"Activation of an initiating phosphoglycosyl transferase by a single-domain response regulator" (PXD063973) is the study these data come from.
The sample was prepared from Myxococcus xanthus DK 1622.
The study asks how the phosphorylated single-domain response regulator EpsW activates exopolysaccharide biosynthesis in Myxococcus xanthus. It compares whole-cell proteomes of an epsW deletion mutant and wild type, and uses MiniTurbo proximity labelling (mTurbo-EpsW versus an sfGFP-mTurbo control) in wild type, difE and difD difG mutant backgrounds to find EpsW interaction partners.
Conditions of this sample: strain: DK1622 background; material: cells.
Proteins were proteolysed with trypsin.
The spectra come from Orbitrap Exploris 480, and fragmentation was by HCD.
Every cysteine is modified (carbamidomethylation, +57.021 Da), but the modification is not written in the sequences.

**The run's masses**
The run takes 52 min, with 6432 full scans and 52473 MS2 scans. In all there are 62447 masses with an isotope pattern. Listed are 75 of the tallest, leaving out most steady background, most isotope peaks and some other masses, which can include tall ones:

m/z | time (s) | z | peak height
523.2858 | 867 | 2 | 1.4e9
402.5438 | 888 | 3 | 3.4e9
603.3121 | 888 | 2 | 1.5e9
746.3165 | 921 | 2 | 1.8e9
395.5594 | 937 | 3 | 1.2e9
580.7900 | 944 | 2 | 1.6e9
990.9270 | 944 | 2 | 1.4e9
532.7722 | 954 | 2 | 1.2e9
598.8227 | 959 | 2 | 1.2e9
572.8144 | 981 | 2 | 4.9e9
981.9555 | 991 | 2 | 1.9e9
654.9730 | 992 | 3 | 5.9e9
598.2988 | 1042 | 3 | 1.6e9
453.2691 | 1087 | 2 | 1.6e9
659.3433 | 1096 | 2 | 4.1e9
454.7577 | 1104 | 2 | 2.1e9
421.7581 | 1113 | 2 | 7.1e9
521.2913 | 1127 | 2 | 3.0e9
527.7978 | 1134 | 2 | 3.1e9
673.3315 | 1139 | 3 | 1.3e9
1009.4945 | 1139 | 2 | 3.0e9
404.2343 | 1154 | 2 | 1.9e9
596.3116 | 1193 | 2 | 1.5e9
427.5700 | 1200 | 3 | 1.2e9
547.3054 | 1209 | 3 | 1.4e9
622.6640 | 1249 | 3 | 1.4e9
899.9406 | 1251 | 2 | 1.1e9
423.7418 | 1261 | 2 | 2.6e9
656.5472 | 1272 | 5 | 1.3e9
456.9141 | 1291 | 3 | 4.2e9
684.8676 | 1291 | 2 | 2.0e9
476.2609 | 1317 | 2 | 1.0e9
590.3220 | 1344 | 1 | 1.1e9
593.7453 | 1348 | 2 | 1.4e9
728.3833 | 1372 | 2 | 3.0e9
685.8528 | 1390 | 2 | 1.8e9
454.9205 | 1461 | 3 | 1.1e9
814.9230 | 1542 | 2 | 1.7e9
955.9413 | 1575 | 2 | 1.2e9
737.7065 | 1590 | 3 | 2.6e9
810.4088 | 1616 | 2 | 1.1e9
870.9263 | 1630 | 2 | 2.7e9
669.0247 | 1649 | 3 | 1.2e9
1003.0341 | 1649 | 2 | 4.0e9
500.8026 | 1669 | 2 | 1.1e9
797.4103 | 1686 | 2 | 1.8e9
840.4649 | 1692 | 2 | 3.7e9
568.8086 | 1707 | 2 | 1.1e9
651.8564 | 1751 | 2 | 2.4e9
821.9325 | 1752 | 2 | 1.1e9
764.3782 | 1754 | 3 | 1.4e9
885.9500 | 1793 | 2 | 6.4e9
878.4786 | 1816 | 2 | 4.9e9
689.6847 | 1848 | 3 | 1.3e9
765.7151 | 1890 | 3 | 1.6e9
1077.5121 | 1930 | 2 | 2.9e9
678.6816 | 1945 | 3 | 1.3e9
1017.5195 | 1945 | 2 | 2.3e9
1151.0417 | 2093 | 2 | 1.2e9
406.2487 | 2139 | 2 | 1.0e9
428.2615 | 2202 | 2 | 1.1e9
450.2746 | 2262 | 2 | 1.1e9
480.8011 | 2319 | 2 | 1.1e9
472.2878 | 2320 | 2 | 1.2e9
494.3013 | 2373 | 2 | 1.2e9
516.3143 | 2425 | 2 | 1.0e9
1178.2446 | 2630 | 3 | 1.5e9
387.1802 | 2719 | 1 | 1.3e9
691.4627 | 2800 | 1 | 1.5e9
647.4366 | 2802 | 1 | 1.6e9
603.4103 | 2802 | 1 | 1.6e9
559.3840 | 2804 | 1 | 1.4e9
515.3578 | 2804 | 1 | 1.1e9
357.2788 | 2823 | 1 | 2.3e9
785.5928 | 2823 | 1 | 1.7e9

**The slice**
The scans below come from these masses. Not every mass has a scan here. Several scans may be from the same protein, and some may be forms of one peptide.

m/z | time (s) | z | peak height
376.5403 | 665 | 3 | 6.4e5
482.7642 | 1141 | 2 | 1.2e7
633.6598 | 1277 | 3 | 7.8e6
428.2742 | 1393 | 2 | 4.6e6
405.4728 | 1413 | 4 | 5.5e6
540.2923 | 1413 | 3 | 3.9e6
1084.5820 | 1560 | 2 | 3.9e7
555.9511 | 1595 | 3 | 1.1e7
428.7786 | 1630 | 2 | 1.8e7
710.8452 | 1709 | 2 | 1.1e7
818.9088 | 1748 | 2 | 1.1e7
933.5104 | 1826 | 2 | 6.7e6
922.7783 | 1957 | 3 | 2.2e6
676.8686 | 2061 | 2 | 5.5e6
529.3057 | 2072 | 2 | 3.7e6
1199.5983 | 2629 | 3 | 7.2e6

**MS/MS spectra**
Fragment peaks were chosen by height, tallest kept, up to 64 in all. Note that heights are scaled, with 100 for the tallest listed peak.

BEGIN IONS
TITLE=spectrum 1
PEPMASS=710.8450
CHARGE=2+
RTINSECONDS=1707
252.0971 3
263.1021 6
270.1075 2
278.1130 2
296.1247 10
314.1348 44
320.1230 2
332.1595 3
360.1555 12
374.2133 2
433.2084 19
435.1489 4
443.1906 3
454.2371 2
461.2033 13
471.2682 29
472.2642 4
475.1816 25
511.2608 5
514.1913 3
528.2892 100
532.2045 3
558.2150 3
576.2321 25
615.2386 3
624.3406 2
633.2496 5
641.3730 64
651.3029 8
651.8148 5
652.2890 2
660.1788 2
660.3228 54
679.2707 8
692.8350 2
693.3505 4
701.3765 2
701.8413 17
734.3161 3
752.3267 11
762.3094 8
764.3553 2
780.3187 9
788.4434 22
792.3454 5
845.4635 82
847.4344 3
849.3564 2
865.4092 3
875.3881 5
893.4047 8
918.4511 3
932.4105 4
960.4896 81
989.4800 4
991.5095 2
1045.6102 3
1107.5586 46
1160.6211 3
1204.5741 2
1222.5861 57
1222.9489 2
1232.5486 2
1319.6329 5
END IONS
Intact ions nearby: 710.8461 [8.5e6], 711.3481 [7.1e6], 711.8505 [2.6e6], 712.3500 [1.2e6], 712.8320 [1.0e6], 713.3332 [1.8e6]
Ion assignments: y3 (374.21); y4 (471.27); y5 (528.29); y6 (641.37); y7 (788.44); y8 (845.46); y9 (960.49); y10 (1107.56); y11 (1222.59); y12 (1319.63); y12^2 (660.32); b3 (314.13); b4 (461.20); b5 (576.23); b6 (633.25); b7 (780.32); b8 (893.40); y4-17 (454.24); y5-17 (511.26); y6-17 (624.34); y11-18 (1204.57); y12-17^2 (651.81); b3-18 (296.12); b4-18 (443.19); b5-18 (558.22); b6-18 (615.24); b7-18 (762.31); b8-18 (875.39); b9-18 (932.41); a4 (433.21); a7 (752.33); a8 (865.41); prec-18^2 (701.84); int DF (263.10); int FDG (320.12); int PDF (360.16); int DFDG (435.15); int PDFD (475.18); int PDFDG (532.20); int PDFDGF (679.27)
Match: TPDFDGFLGPQAR
Conf.: very strong, 99%
Protein: 2-oxoadipate dioxygenase/decarboxylase (MXAN_0331, Q1DFG8)

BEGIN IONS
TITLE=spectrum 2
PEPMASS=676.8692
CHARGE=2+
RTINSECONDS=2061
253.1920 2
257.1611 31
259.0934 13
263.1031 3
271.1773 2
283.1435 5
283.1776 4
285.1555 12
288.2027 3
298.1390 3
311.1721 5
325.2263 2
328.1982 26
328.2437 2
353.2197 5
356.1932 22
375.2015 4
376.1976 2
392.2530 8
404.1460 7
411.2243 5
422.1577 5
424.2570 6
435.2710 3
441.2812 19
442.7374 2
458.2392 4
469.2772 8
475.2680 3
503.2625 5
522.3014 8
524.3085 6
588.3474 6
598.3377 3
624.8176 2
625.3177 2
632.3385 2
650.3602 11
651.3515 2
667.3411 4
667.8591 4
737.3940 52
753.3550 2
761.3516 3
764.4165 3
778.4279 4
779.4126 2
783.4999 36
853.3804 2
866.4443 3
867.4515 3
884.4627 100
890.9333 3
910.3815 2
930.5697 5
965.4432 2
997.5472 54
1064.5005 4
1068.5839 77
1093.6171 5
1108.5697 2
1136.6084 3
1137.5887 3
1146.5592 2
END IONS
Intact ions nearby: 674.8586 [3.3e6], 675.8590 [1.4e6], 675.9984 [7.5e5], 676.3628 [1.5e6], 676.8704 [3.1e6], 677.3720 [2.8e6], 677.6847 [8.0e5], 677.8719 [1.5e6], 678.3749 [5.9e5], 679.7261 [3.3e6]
Ion assignments: y2 (288.20); y3 (435.27); y4 (522.30); y5 (650.36); y6 (737.39); y7 (884.46); y7^2 (442.74); y8 (997.55); y9 (1068.58); b4 (285.16); b5 (356.19); b6 (469.28); y2-17 (271.18); y7-18 (866.44); b7-18 (598.34); a4 (257.16); a5 (328.20); a6 (441.28); prec-18^2 (667.86)
Match: GGGIALFSQSFIR
Conf.: very strong, 99%
Protein: 2-oxoadipate dioxygenase/decarboxylase (MXAN_0331, Q1DFG8)

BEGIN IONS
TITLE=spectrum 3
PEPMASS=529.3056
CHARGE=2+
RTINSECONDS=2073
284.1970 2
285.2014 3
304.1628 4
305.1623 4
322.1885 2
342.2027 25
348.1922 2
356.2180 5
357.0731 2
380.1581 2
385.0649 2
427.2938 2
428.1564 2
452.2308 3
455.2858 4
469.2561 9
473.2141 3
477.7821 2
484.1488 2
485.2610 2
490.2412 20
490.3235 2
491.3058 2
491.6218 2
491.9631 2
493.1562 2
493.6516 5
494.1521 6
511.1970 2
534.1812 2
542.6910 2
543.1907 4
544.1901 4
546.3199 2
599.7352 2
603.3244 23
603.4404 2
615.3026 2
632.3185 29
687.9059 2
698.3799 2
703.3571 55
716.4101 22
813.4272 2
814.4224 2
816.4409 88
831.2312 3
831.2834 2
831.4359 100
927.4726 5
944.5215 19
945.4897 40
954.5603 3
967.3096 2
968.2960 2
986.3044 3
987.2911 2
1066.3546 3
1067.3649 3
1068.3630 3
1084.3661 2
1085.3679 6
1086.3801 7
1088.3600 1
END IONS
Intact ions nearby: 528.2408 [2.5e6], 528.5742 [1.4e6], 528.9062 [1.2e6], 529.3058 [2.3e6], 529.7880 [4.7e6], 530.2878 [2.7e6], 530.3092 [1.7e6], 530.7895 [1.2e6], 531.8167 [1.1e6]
Ion assignments: y2 (304.16); y3 (490.24); y4 (603.32); y5 (716.41); y6 (831.44); y7 (944.52); b3 (342.20); b4 (455.29); y3-17 (473.21); y6-18 (813.43); a4 (427.29)
Match: LLDLLWER
Conf.: very strong, 99%
Protein: 2-oxoadipate dioxygenase/decarboxylase (MXAN_0331, Q1DFG8)
Further peaks fit a co-eluting peptide: IEIAYFFR (2+), giving y2 (322.19); b3 (356.22); y3 (469.26); y4 (632.32); y5 (703.36); y6 (816.44); y7 (945.49)

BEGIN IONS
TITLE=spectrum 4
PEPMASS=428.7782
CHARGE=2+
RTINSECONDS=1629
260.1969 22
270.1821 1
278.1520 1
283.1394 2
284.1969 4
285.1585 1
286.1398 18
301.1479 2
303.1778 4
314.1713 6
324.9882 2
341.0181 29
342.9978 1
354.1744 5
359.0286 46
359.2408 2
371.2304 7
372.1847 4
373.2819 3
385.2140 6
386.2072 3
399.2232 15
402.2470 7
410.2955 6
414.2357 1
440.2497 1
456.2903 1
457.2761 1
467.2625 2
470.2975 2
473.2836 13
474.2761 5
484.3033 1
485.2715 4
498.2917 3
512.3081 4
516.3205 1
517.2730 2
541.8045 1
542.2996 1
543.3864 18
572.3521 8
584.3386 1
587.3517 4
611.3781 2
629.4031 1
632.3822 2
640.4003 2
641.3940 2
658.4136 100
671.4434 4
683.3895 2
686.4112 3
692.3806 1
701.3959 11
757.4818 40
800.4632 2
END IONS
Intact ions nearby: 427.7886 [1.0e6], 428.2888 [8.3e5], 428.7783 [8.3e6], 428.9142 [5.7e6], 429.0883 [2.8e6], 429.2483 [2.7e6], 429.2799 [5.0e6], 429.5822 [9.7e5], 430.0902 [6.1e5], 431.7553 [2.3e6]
Ion assignments: y2 (260.20); y3 (373.28); y5 (543.39); y6 (658.41); y7 (757.48); b3 (314.17); y6-18 (640.40); int LGI (284.20); int DLG (286.14); int DLGI (399.22)
Match: VVDLGILK
Conf.: moderate, 80%
Protein: NYN domain-containing protein (MXAN_6701, Q1CXQ5), if the peptide is right
Further peaks fit a co-eluting peptide: SAAAALVEVAVQR (3+), giving y2 (303.18); b5 (372.18); y3 (402.25); y4 (473.28); b6 (485.27); y5 (572.35); b7 (584.34); y6 (701.40); y7 (800.46)

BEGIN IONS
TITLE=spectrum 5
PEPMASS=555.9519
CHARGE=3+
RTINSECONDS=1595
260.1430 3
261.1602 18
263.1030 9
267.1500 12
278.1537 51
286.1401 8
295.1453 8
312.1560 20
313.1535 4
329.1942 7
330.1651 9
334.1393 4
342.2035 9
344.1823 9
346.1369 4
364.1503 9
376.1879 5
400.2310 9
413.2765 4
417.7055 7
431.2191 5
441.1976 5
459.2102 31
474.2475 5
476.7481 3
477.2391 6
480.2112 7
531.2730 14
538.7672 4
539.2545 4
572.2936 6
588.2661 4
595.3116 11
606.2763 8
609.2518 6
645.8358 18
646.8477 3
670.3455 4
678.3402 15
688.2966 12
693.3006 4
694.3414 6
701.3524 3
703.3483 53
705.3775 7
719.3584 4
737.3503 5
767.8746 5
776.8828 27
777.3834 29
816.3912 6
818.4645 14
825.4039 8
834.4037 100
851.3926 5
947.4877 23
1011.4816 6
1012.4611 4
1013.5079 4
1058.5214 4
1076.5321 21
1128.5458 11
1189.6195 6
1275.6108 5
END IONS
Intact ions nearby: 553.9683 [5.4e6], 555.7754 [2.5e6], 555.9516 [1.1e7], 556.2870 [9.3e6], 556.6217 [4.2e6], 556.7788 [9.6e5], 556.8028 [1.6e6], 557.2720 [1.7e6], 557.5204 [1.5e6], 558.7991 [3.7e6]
Ion assignments: y2 (278.15); y4 (480.21); y5 (609.25); y6 (737.35); y7 (834.40); y7^2 (417.71); y8 (947.49); y8^2 (474.25); y9 (1076.53); y9^2 (538.77); y10 (1189.62); y10^2 (595.31); y11^2 (645.84); y12^2 (703.35); y13^2 (776.88); b2 (261.16); b3 (376.19); b4 (477.24); b6 (719.36); y2-18 (260.14); y7-18 (816.39); y9-18 (1058.52); y12-18^2 (694.34); y13-18^2 (767.87); b6-18 (701.35); int FD (263.10); int DTL-18 (312.16); int DTL (330.17); int TLE (344.18); int FDT (364.15); int DTLE (459.21); int PKESDM (688.30); y13^2 isotope (777.38)
Match: LFDTLEIPKESDMK
Conf.: very strong, 99%
Protein: Uncharacterized protein (MXAN_5288, Q1D1N3)
Further peaks fit a co-eluting peptide: VGEFFMAPGR (2+), giving b3 (286.14); y3 (329.19); y4 (400.23); y5 (531.27); y6 (678.34); y7 (825.40)

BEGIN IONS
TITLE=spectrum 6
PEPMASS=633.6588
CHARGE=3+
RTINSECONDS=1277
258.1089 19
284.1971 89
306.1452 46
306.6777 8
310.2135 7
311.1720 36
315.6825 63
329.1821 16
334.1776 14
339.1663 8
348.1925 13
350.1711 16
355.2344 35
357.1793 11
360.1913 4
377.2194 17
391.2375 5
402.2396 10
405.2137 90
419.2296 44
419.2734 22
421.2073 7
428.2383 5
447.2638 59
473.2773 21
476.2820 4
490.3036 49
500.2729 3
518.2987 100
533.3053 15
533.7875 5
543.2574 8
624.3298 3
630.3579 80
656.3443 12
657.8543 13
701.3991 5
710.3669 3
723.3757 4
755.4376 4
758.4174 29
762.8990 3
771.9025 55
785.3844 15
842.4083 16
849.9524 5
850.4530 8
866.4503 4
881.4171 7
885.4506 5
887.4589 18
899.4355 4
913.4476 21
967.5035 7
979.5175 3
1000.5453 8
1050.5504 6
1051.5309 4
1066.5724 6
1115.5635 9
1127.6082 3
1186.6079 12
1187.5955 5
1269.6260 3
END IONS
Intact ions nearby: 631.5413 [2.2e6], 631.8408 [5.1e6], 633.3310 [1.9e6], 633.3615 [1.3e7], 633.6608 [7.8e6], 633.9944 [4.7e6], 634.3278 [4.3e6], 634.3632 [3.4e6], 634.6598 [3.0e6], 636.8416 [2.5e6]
Ion assignments: y4 (476.28); y5 (533.31); y6 (630.36); y6^2 (315.68); y7 (701.40); y8 (758.42); y9 (887.46); y10 (1000.55); y11 (1115.56); y12 (1186.61); y13^2 (657.85); y14^2 (723.38); y15^2 (771.90); y17^2 (849.95); b3 (258.11); b4 (357.18); b9 (899.44); b13 (1269.63); y6-18^2 (306.68); y15-18^2 (762.90); b4-18 (339.17); b9-18 (881.42); a4 (329.18); int PMKAD (543.26); int PMKADI (656.34); y17^2 isotope (850.45)
Match: EAGVPMKADIEGAPGTSLR
Conf.: very strong, 99%
Protein: 2-oxoadipate dioxygenase/decarboxylase (MXAN_0331, Q1DFG8)

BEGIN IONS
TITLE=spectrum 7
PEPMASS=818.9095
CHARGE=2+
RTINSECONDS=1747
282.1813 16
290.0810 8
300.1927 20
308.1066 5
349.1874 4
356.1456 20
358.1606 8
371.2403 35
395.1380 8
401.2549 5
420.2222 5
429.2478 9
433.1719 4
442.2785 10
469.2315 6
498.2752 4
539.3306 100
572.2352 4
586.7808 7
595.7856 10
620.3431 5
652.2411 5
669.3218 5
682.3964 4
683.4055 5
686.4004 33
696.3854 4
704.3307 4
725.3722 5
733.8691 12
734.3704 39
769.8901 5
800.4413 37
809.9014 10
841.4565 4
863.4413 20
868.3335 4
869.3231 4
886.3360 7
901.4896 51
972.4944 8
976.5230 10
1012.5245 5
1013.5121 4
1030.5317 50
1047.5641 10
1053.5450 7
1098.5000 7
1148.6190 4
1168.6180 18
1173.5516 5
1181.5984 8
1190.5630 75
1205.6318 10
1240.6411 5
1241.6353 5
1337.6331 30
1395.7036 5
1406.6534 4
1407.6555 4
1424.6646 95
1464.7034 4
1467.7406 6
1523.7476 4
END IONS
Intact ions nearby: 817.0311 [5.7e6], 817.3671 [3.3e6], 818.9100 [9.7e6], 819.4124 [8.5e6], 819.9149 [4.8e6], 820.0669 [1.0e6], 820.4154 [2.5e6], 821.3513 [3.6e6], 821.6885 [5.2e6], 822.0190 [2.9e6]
Ion assignments: y3 (371.24); y4 (442.28); y5 (539.33); y6 (686.40); y7 (800.44); y8 (901.49); y9 (1030.53); y10 (1190.56); y10^2 (595.79); y11 (1337.63); y11^2 (669.32); y12 (1424.66); b3 (300.19); b9 (1098.50); y9-18 (1012.52); y9-17 (1013.51); y10-18^2 (586.78); y12-18 (1406.65); b3-18 (282.18); b4-18 (429.25); prec-18^2 (809.90); int CE (290.08); int FC (308.11); int SFC (395.14); y12-18 isotope (1407.66)
Match: LVSFCETNFPAPVR
Conf.: very strong, 99%
Protein: NYN domain-containing protein (MXAN_6701, Q1CXQ5)

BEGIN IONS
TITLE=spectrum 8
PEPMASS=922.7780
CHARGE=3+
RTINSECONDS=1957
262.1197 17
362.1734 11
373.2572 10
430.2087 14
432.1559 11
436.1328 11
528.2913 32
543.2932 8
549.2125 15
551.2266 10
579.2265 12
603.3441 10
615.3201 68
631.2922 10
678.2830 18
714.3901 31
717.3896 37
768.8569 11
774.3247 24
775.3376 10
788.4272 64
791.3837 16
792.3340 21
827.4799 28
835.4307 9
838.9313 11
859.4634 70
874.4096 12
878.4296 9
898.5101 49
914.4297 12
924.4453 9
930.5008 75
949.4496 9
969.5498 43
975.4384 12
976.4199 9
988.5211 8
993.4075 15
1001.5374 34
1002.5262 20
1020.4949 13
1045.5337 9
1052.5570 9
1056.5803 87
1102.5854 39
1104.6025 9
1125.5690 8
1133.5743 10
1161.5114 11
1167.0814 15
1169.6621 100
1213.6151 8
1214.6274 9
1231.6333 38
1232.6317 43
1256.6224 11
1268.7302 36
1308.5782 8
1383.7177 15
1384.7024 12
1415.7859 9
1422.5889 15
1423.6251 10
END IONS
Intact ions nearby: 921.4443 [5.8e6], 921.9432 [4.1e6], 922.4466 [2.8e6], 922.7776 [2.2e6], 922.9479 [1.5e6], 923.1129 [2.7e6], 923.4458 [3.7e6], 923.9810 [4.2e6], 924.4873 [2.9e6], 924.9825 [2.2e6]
Ion assignments: y3 (373.26); y5 (603.34); y6 (717.39); y7 (788.43); y8 (859.46); y9 (930.50); y10 (1001.54); y11 (1102.59); y12 (1231.63); y16^2 (838.93); b4 (436.13); b5 (549.21); b8 (792.33); b11 (993.41); b13 (1161.51); b14 (1308.58); b15 (1422.59); y11-17^2 (543.29); y12-18 (1213.62); b8-18 (774.32); int PAFN (430.21); y12-18 isotope (1214.63); y12 isotope (1232.63)
Match: SGMCLGSVGGSPAFNIETAAAANTEVVR
Conf.: very strong, 99%
Protein: Roadblock/LAMTOR2 domain-containing protein (MXAN_0803, Q1DE57)

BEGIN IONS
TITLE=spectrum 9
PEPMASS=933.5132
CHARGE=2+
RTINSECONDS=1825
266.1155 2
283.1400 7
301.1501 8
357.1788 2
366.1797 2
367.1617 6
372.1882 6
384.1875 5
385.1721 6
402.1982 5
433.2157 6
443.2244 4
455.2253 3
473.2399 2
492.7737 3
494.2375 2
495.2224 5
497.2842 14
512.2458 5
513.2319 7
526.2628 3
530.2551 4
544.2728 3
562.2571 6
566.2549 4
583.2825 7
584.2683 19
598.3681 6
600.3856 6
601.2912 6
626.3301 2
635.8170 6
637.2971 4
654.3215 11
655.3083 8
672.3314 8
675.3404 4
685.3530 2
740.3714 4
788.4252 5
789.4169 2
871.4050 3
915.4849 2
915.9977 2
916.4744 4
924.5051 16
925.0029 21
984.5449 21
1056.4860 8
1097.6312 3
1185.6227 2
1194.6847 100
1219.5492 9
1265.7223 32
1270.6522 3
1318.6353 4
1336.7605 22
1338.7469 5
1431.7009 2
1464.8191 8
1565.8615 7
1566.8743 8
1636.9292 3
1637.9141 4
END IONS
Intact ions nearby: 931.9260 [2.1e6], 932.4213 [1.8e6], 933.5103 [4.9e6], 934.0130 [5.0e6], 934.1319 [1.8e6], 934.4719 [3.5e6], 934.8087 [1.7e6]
Ion assignments: y5 (433.22); y6 (562.26); y7 (675.34); y8 (788.43); y10 (984.54); y10^2 (492.77); y11 (1097.63); y12 (1194.68); y13 (1265.72); y14 (1336.76); y15 (1464.82); y16 (1565.86); b3 (301.15); b4 (402.20); b5 (530.26); b6 (601.29); b7 (672.33); b3-18 (283.14); b4-18 (384.19); b4-17 (385.17); b5-18 (512.25); b5-17 (513.23); b6-18 (583.28); b6-17 (584.27); b7-18 (654.32); b7-17 (655.31); prec-18^2 (924.51); prec-17^2 (925.00); int LEGG (357.18); int ATQA (372.19); y16 isotope (1566.87)
Match: QTATQAAPLPVLLEGGGSR
Conf.: strong, 90%
Protein: 2-oxoadipate dioxygenase/decarboxylase (MXAN_0331, Q1DFG8)
Further peaks fit a co-eluting peptide: VIQTDNLEASQAVLVYGQMNEPPGAR (3+), giving y5 (497.28); y7 (740.37); y8 (871.41); y10 (1056.49); y11 (1219.55); y13 (1431.70)

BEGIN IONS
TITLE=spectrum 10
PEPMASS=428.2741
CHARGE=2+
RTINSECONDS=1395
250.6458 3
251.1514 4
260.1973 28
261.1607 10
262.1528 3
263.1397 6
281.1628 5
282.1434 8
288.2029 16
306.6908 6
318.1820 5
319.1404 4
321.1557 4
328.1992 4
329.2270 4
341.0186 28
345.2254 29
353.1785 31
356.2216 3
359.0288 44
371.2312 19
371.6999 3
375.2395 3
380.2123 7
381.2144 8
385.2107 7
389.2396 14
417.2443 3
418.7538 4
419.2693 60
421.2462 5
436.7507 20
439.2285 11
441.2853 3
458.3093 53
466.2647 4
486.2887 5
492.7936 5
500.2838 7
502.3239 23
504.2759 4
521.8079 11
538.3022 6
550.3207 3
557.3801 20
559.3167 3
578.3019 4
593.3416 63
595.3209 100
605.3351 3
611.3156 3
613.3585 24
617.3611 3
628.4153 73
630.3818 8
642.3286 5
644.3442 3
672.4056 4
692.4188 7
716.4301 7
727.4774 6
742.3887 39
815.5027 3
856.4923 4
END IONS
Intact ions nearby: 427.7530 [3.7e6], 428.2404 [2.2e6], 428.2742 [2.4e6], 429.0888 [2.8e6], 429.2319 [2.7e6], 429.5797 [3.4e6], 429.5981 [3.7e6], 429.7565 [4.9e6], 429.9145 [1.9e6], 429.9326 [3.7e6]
Ion assignments: y2 (288.20); y3 (345.23); y4 (458.31); y5 (557.38); y6 (628.42); y7 (727.48); y3-17 (328.20); y4-17 (441.29); b3-18 (281.16); b3-17 (282.14); b4-17 (381.21); prec-18^2 (419.27)
Match: QVAVLGLR
Conf.: very strong, 99%
Protein: NYN domain-containing protein (MXAN_6701, Q1CXQ5)
Further peaks fit a co-eluting peptide: LFGVTYR (2+), giving b2 (261.16); b3 (318.18); y3 (439.23); y4 (538.30); y5 (595.32); y6 (742.39)

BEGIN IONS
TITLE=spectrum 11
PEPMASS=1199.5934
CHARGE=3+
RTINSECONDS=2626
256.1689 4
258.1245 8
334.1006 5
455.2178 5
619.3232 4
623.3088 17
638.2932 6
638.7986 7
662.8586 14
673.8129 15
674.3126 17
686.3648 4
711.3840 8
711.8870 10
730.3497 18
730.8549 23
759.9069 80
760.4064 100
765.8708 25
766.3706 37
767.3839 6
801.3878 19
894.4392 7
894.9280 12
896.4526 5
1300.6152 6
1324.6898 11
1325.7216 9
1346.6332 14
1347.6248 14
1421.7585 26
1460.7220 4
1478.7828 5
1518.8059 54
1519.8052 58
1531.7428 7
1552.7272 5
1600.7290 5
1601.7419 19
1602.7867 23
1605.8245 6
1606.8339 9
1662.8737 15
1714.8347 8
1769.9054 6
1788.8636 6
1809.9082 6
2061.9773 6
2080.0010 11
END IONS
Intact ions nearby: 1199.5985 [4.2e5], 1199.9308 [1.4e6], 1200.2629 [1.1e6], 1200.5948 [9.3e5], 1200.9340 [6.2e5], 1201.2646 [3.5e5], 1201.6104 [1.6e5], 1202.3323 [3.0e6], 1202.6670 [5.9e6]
Ion assignments: y12 (1324.69); y12^2 (662.86); y13 (1421.76); y13^2 (711.38); y14 (1518.81); y14^2 (759.91); y15 (1605.82); y16 (1662.87); y17 (1809.91); b4 (455.22); b6 (623.31); b13 (1346.63); b16 (1601.74); y17-18^2 (896.45); int ALA (256.17); y13^2 isotope (711.89); y14^2 isotope (760.41); b13 isotope (1347.62); y14 isotope (1519.81); y15 isotope (1606.83)
Match: LPEDPAPPEDVDALAAWFGSPPPPDEAALLELEK
Conf.: strong, 90%
Protein: 2-oxoadipate dioxygenase/decarboxylase (MXAN_0331, Q1DFG8)

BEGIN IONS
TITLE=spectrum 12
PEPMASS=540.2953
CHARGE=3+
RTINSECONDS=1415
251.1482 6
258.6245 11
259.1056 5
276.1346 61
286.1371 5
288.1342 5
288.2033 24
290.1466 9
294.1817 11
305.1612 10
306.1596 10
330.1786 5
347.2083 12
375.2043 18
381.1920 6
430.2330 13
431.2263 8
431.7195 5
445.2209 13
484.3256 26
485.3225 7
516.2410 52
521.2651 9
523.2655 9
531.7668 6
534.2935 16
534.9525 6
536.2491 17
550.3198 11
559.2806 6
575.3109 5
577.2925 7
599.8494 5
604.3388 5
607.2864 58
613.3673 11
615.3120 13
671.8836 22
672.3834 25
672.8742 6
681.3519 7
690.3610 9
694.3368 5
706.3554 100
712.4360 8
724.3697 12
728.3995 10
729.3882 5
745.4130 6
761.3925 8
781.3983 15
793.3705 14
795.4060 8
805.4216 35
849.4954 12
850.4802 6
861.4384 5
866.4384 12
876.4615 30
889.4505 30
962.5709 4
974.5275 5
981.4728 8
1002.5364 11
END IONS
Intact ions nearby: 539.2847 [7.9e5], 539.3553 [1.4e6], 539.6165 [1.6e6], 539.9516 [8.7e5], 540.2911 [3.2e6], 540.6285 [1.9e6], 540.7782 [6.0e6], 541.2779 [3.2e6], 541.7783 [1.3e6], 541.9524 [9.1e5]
Ion assignments: y2 (288.20); y4 (484.33); y5 (613.37); y6 (712.44); y7 (849.50); y8 (962.57); y9^2 (550.32); y12^2 (671.88); y13^2 (745.41); b2-18 (259.11); b8-18^2 (445.22); b10-18^2 (559.28); prec-18^3 (534.29); y12^2 isotope (672.38)
Match: EFGSVHLHVEPVIR
Conf.: very strong, 99%
Protein: Uncharacterized protein (MXAN_5288, Q1D1N3)
Further peaks fit a co-eluting peptide: VDAAFFPEGK (2+), giving y4 (430.23); y6 (724.37); y7 (795.41); y8 (866.44); y9 (981.47)

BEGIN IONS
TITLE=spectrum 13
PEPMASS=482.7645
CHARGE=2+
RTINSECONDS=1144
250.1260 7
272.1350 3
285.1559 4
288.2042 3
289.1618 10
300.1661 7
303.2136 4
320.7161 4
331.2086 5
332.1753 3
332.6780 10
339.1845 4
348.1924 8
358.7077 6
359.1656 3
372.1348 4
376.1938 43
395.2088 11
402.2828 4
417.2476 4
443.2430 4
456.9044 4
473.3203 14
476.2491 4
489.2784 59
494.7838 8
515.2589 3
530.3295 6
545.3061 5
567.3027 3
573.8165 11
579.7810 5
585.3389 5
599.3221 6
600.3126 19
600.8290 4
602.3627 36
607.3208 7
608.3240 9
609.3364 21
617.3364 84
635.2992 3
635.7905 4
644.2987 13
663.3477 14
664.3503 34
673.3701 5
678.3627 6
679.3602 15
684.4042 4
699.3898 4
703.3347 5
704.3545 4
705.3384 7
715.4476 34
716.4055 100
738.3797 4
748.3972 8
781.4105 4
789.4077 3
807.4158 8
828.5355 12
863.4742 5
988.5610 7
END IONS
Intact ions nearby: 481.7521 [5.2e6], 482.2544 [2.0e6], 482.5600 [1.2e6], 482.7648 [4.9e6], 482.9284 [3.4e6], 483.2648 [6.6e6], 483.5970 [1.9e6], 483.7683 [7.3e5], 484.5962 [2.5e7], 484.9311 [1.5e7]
Ion assignments: y3 (289.16); y4 (376.19); y5 (489.28); y6 (617.34); y7 (716.41); y7^2 (358.71); y8 (863.47); b3 (348.19); b4 (476.25); y3-17 (272.14); y4-17 (359.17); y6-18 (599.32); y6-17 (600.31); y6-18^2 (300.17)
Match: TFVQLSGGR
Conf.: very strong, 99%
Protein: 2-oxoadipate dioxygenase/decarboxylase (MXAN_0331, Q1DFG8)

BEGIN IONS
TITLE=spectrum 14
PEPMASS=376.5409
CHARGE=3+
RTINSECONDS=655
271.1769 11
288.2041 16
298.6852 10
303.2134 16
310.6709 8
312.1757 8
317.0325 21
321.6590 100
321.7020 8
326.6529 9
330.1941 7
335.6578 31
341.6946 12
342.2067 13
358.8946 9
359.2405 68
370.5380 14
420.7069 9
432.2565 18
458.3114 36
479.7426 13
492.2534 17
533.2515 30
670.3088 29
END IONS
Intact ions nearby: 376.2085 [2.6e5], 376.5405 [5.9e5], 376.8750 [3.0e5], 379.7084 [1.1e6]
Ion assignments: y2 (288.20); y3 (359.24); y4 (458.31); b4 (533.25); b5 (670.31); b5^2 (335.66); b7^2 (420.71); y2-17 (271.18); b5-18^2 (326.65); prec-18^3 (370.54)
Match: FRNDHVALR
Conf.: very strong, 99%
Protein: 2-oxoadipate dioxygenase/decarboxylase (MXAN_0331, Q1DFG8)

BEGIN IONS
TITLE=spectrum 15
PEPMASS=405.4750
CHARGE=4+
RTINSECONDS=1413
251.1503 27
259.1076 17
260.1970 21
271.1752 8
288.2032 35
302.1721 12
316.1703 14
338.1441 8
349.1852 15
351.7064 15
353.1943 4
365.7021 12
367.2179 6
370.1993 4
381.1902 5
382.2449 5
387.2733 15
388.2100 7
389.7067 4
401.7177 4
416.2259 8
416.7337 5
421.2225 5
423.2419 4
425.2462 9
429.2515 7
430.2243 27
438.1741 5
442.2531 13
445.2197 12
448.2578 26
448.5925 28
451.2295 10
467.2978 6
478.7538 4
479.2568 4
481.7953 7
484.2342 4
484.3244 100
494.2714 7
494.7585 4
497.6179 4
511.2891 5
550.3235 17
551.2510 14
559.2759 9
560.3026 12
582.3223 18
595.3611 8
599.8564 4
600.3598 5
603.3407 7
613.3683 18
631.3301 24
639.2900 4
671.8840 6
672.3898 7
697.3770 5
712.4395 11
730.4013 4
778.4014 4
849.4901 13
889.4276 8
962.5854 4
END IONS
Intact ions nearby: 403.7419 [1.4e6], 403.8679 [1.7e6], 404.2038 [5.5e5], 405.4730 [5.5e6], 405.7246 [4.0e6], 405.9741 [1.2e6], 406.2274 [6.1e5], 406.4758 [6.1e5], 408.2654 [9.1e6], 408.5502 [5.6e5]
Same neutral mass as scan 12, in a different charge state and at about the same time. Shared peaks include that scan's y2, y4, y5, y6, y7, y8, y9^2 and y12^2.
Ion assignments: y2 (288.20); y3 (387.27); y4 (484.32); y5 (613.37); y6 (712.44); y7 (849.49); y7^2 (425.25); y8 (962.59); y8^2 (481.80); y9^2 (550.32); y9^3 (367.22); y10^2 (599.86); y11^3 (429.25); y12^2 (671.88); y12^3 (448.26); y2-17 (271.18); y4-17 (467.30); y5-18 (595.36); y7-17^2 (416.73); b2-18 (259.11); b6-18 (639.29); b8-18 (889.43); b8-18^2 (445.22); b9-18^2 (494.76); b10-18^2 (559.28); int HL (251.15); int GSVH (381.19); int HLH (388.21); y12^3 isotope (448.59); y10^2 isotope (600.36); y12^2 isotope (672.39)
Match: EFGSVHLHVEPVIR
Conf.: strong, 90%
Protein: Uncharacterized protein (MXAN_5288, Q1D1N3)

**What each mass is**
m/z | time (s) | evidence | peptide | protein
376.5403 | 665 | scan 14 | FRNDHVALR | 2-oxoadipate dioxygenase/decarboxylase (Q1DFG8)
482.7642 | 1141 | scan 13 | TFVQLSGGR | 2-oxoadipate dioxygenase/decarboxylase (Q1DFG8)
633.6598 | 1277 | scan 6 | EAGVPMKADIEGAPGTSLR | 2-oxoadipate dioxygenase/decarboxylase (Q1DFG8)
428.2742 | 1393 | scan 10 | QVAVLGLR | NYN domain-containing protein (Q1CXQ5)
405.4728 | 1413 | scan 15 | EFGSVHLHVEPVIR | Uncharacterized protein (Q1D1N3)
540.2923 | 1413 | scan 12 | EFGSVHLHVEPVIR | Uncharacterized protein (Q1D1N3)
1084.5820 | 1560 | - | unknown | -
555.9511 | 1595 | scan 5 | LFDTLEIPKESDMK | Uncharacterized protein (Q1D1N3)
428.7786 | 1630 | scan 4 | VVDLGILK (uncertain) | NYN domain-containing protein (Q1CXQ5), if the peptide is right
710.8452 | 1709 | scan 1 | TPDFDGFLGPQAR | 2-oxoadipate dioxygenase/decarboxylase (Q1DFG8)
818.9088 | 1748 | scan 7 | LVSFCETNFPAPVR | NYN domain-containing protein (Q1CXQ5)
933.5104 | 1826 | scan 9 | QTATQAAPLPVLLEGGGSR | 2-oxoadipate dioxygenase/decarboxylase (Q1DFG8)
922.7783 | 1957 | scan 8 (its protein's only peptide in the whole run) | SGMCLGSVGGSPAFNIETAAAANTEVVR | Roadblock/LAMTOR2 domain-containing protein (Q1DE57) (rests on one peptide)
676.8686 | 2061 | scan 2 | GGGIALFSQSFIR | 2-oxoadipate dioxygenase/decarboxylase (Q1DFG8)
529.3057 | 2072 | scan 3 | LLDLLWER | 2-oxoadipate dioxygenase/decarboxylase (Q1DFG8)
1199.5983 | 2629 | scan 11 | LPEDPAPPEDVDALAAWFGSPPPPDEAALLELEK | 2-oxoadipate dioxygenase/decarboxylase (Q1DFG8)

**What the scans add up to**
- Scans 1, 2, 3, 6, 9, 11, 13 and 14: 8 peptides of 2-oxoadipate dioxygenase/decarboxylase (MXAN_0331, Q1DFG8). These scans cover residues 9-16, 26-43, 49-61, 112-145, 179-216 and 229-241 of its 251 residues.
- Scans 5, 12 and 15: 2 peptides of Uncharacterized protein (MXAN_5288, Q1D1N3). These scans cover residues 102-115 and 206-219 of its 356 residues.
- Scans 7 and 10: 2 peptides of NYN domain-containing protein (MXAN_6701, Q1CXQ5). These scans cover residues 42-55 and 140-147 of its 195 residues. Scan 4 may belong here too.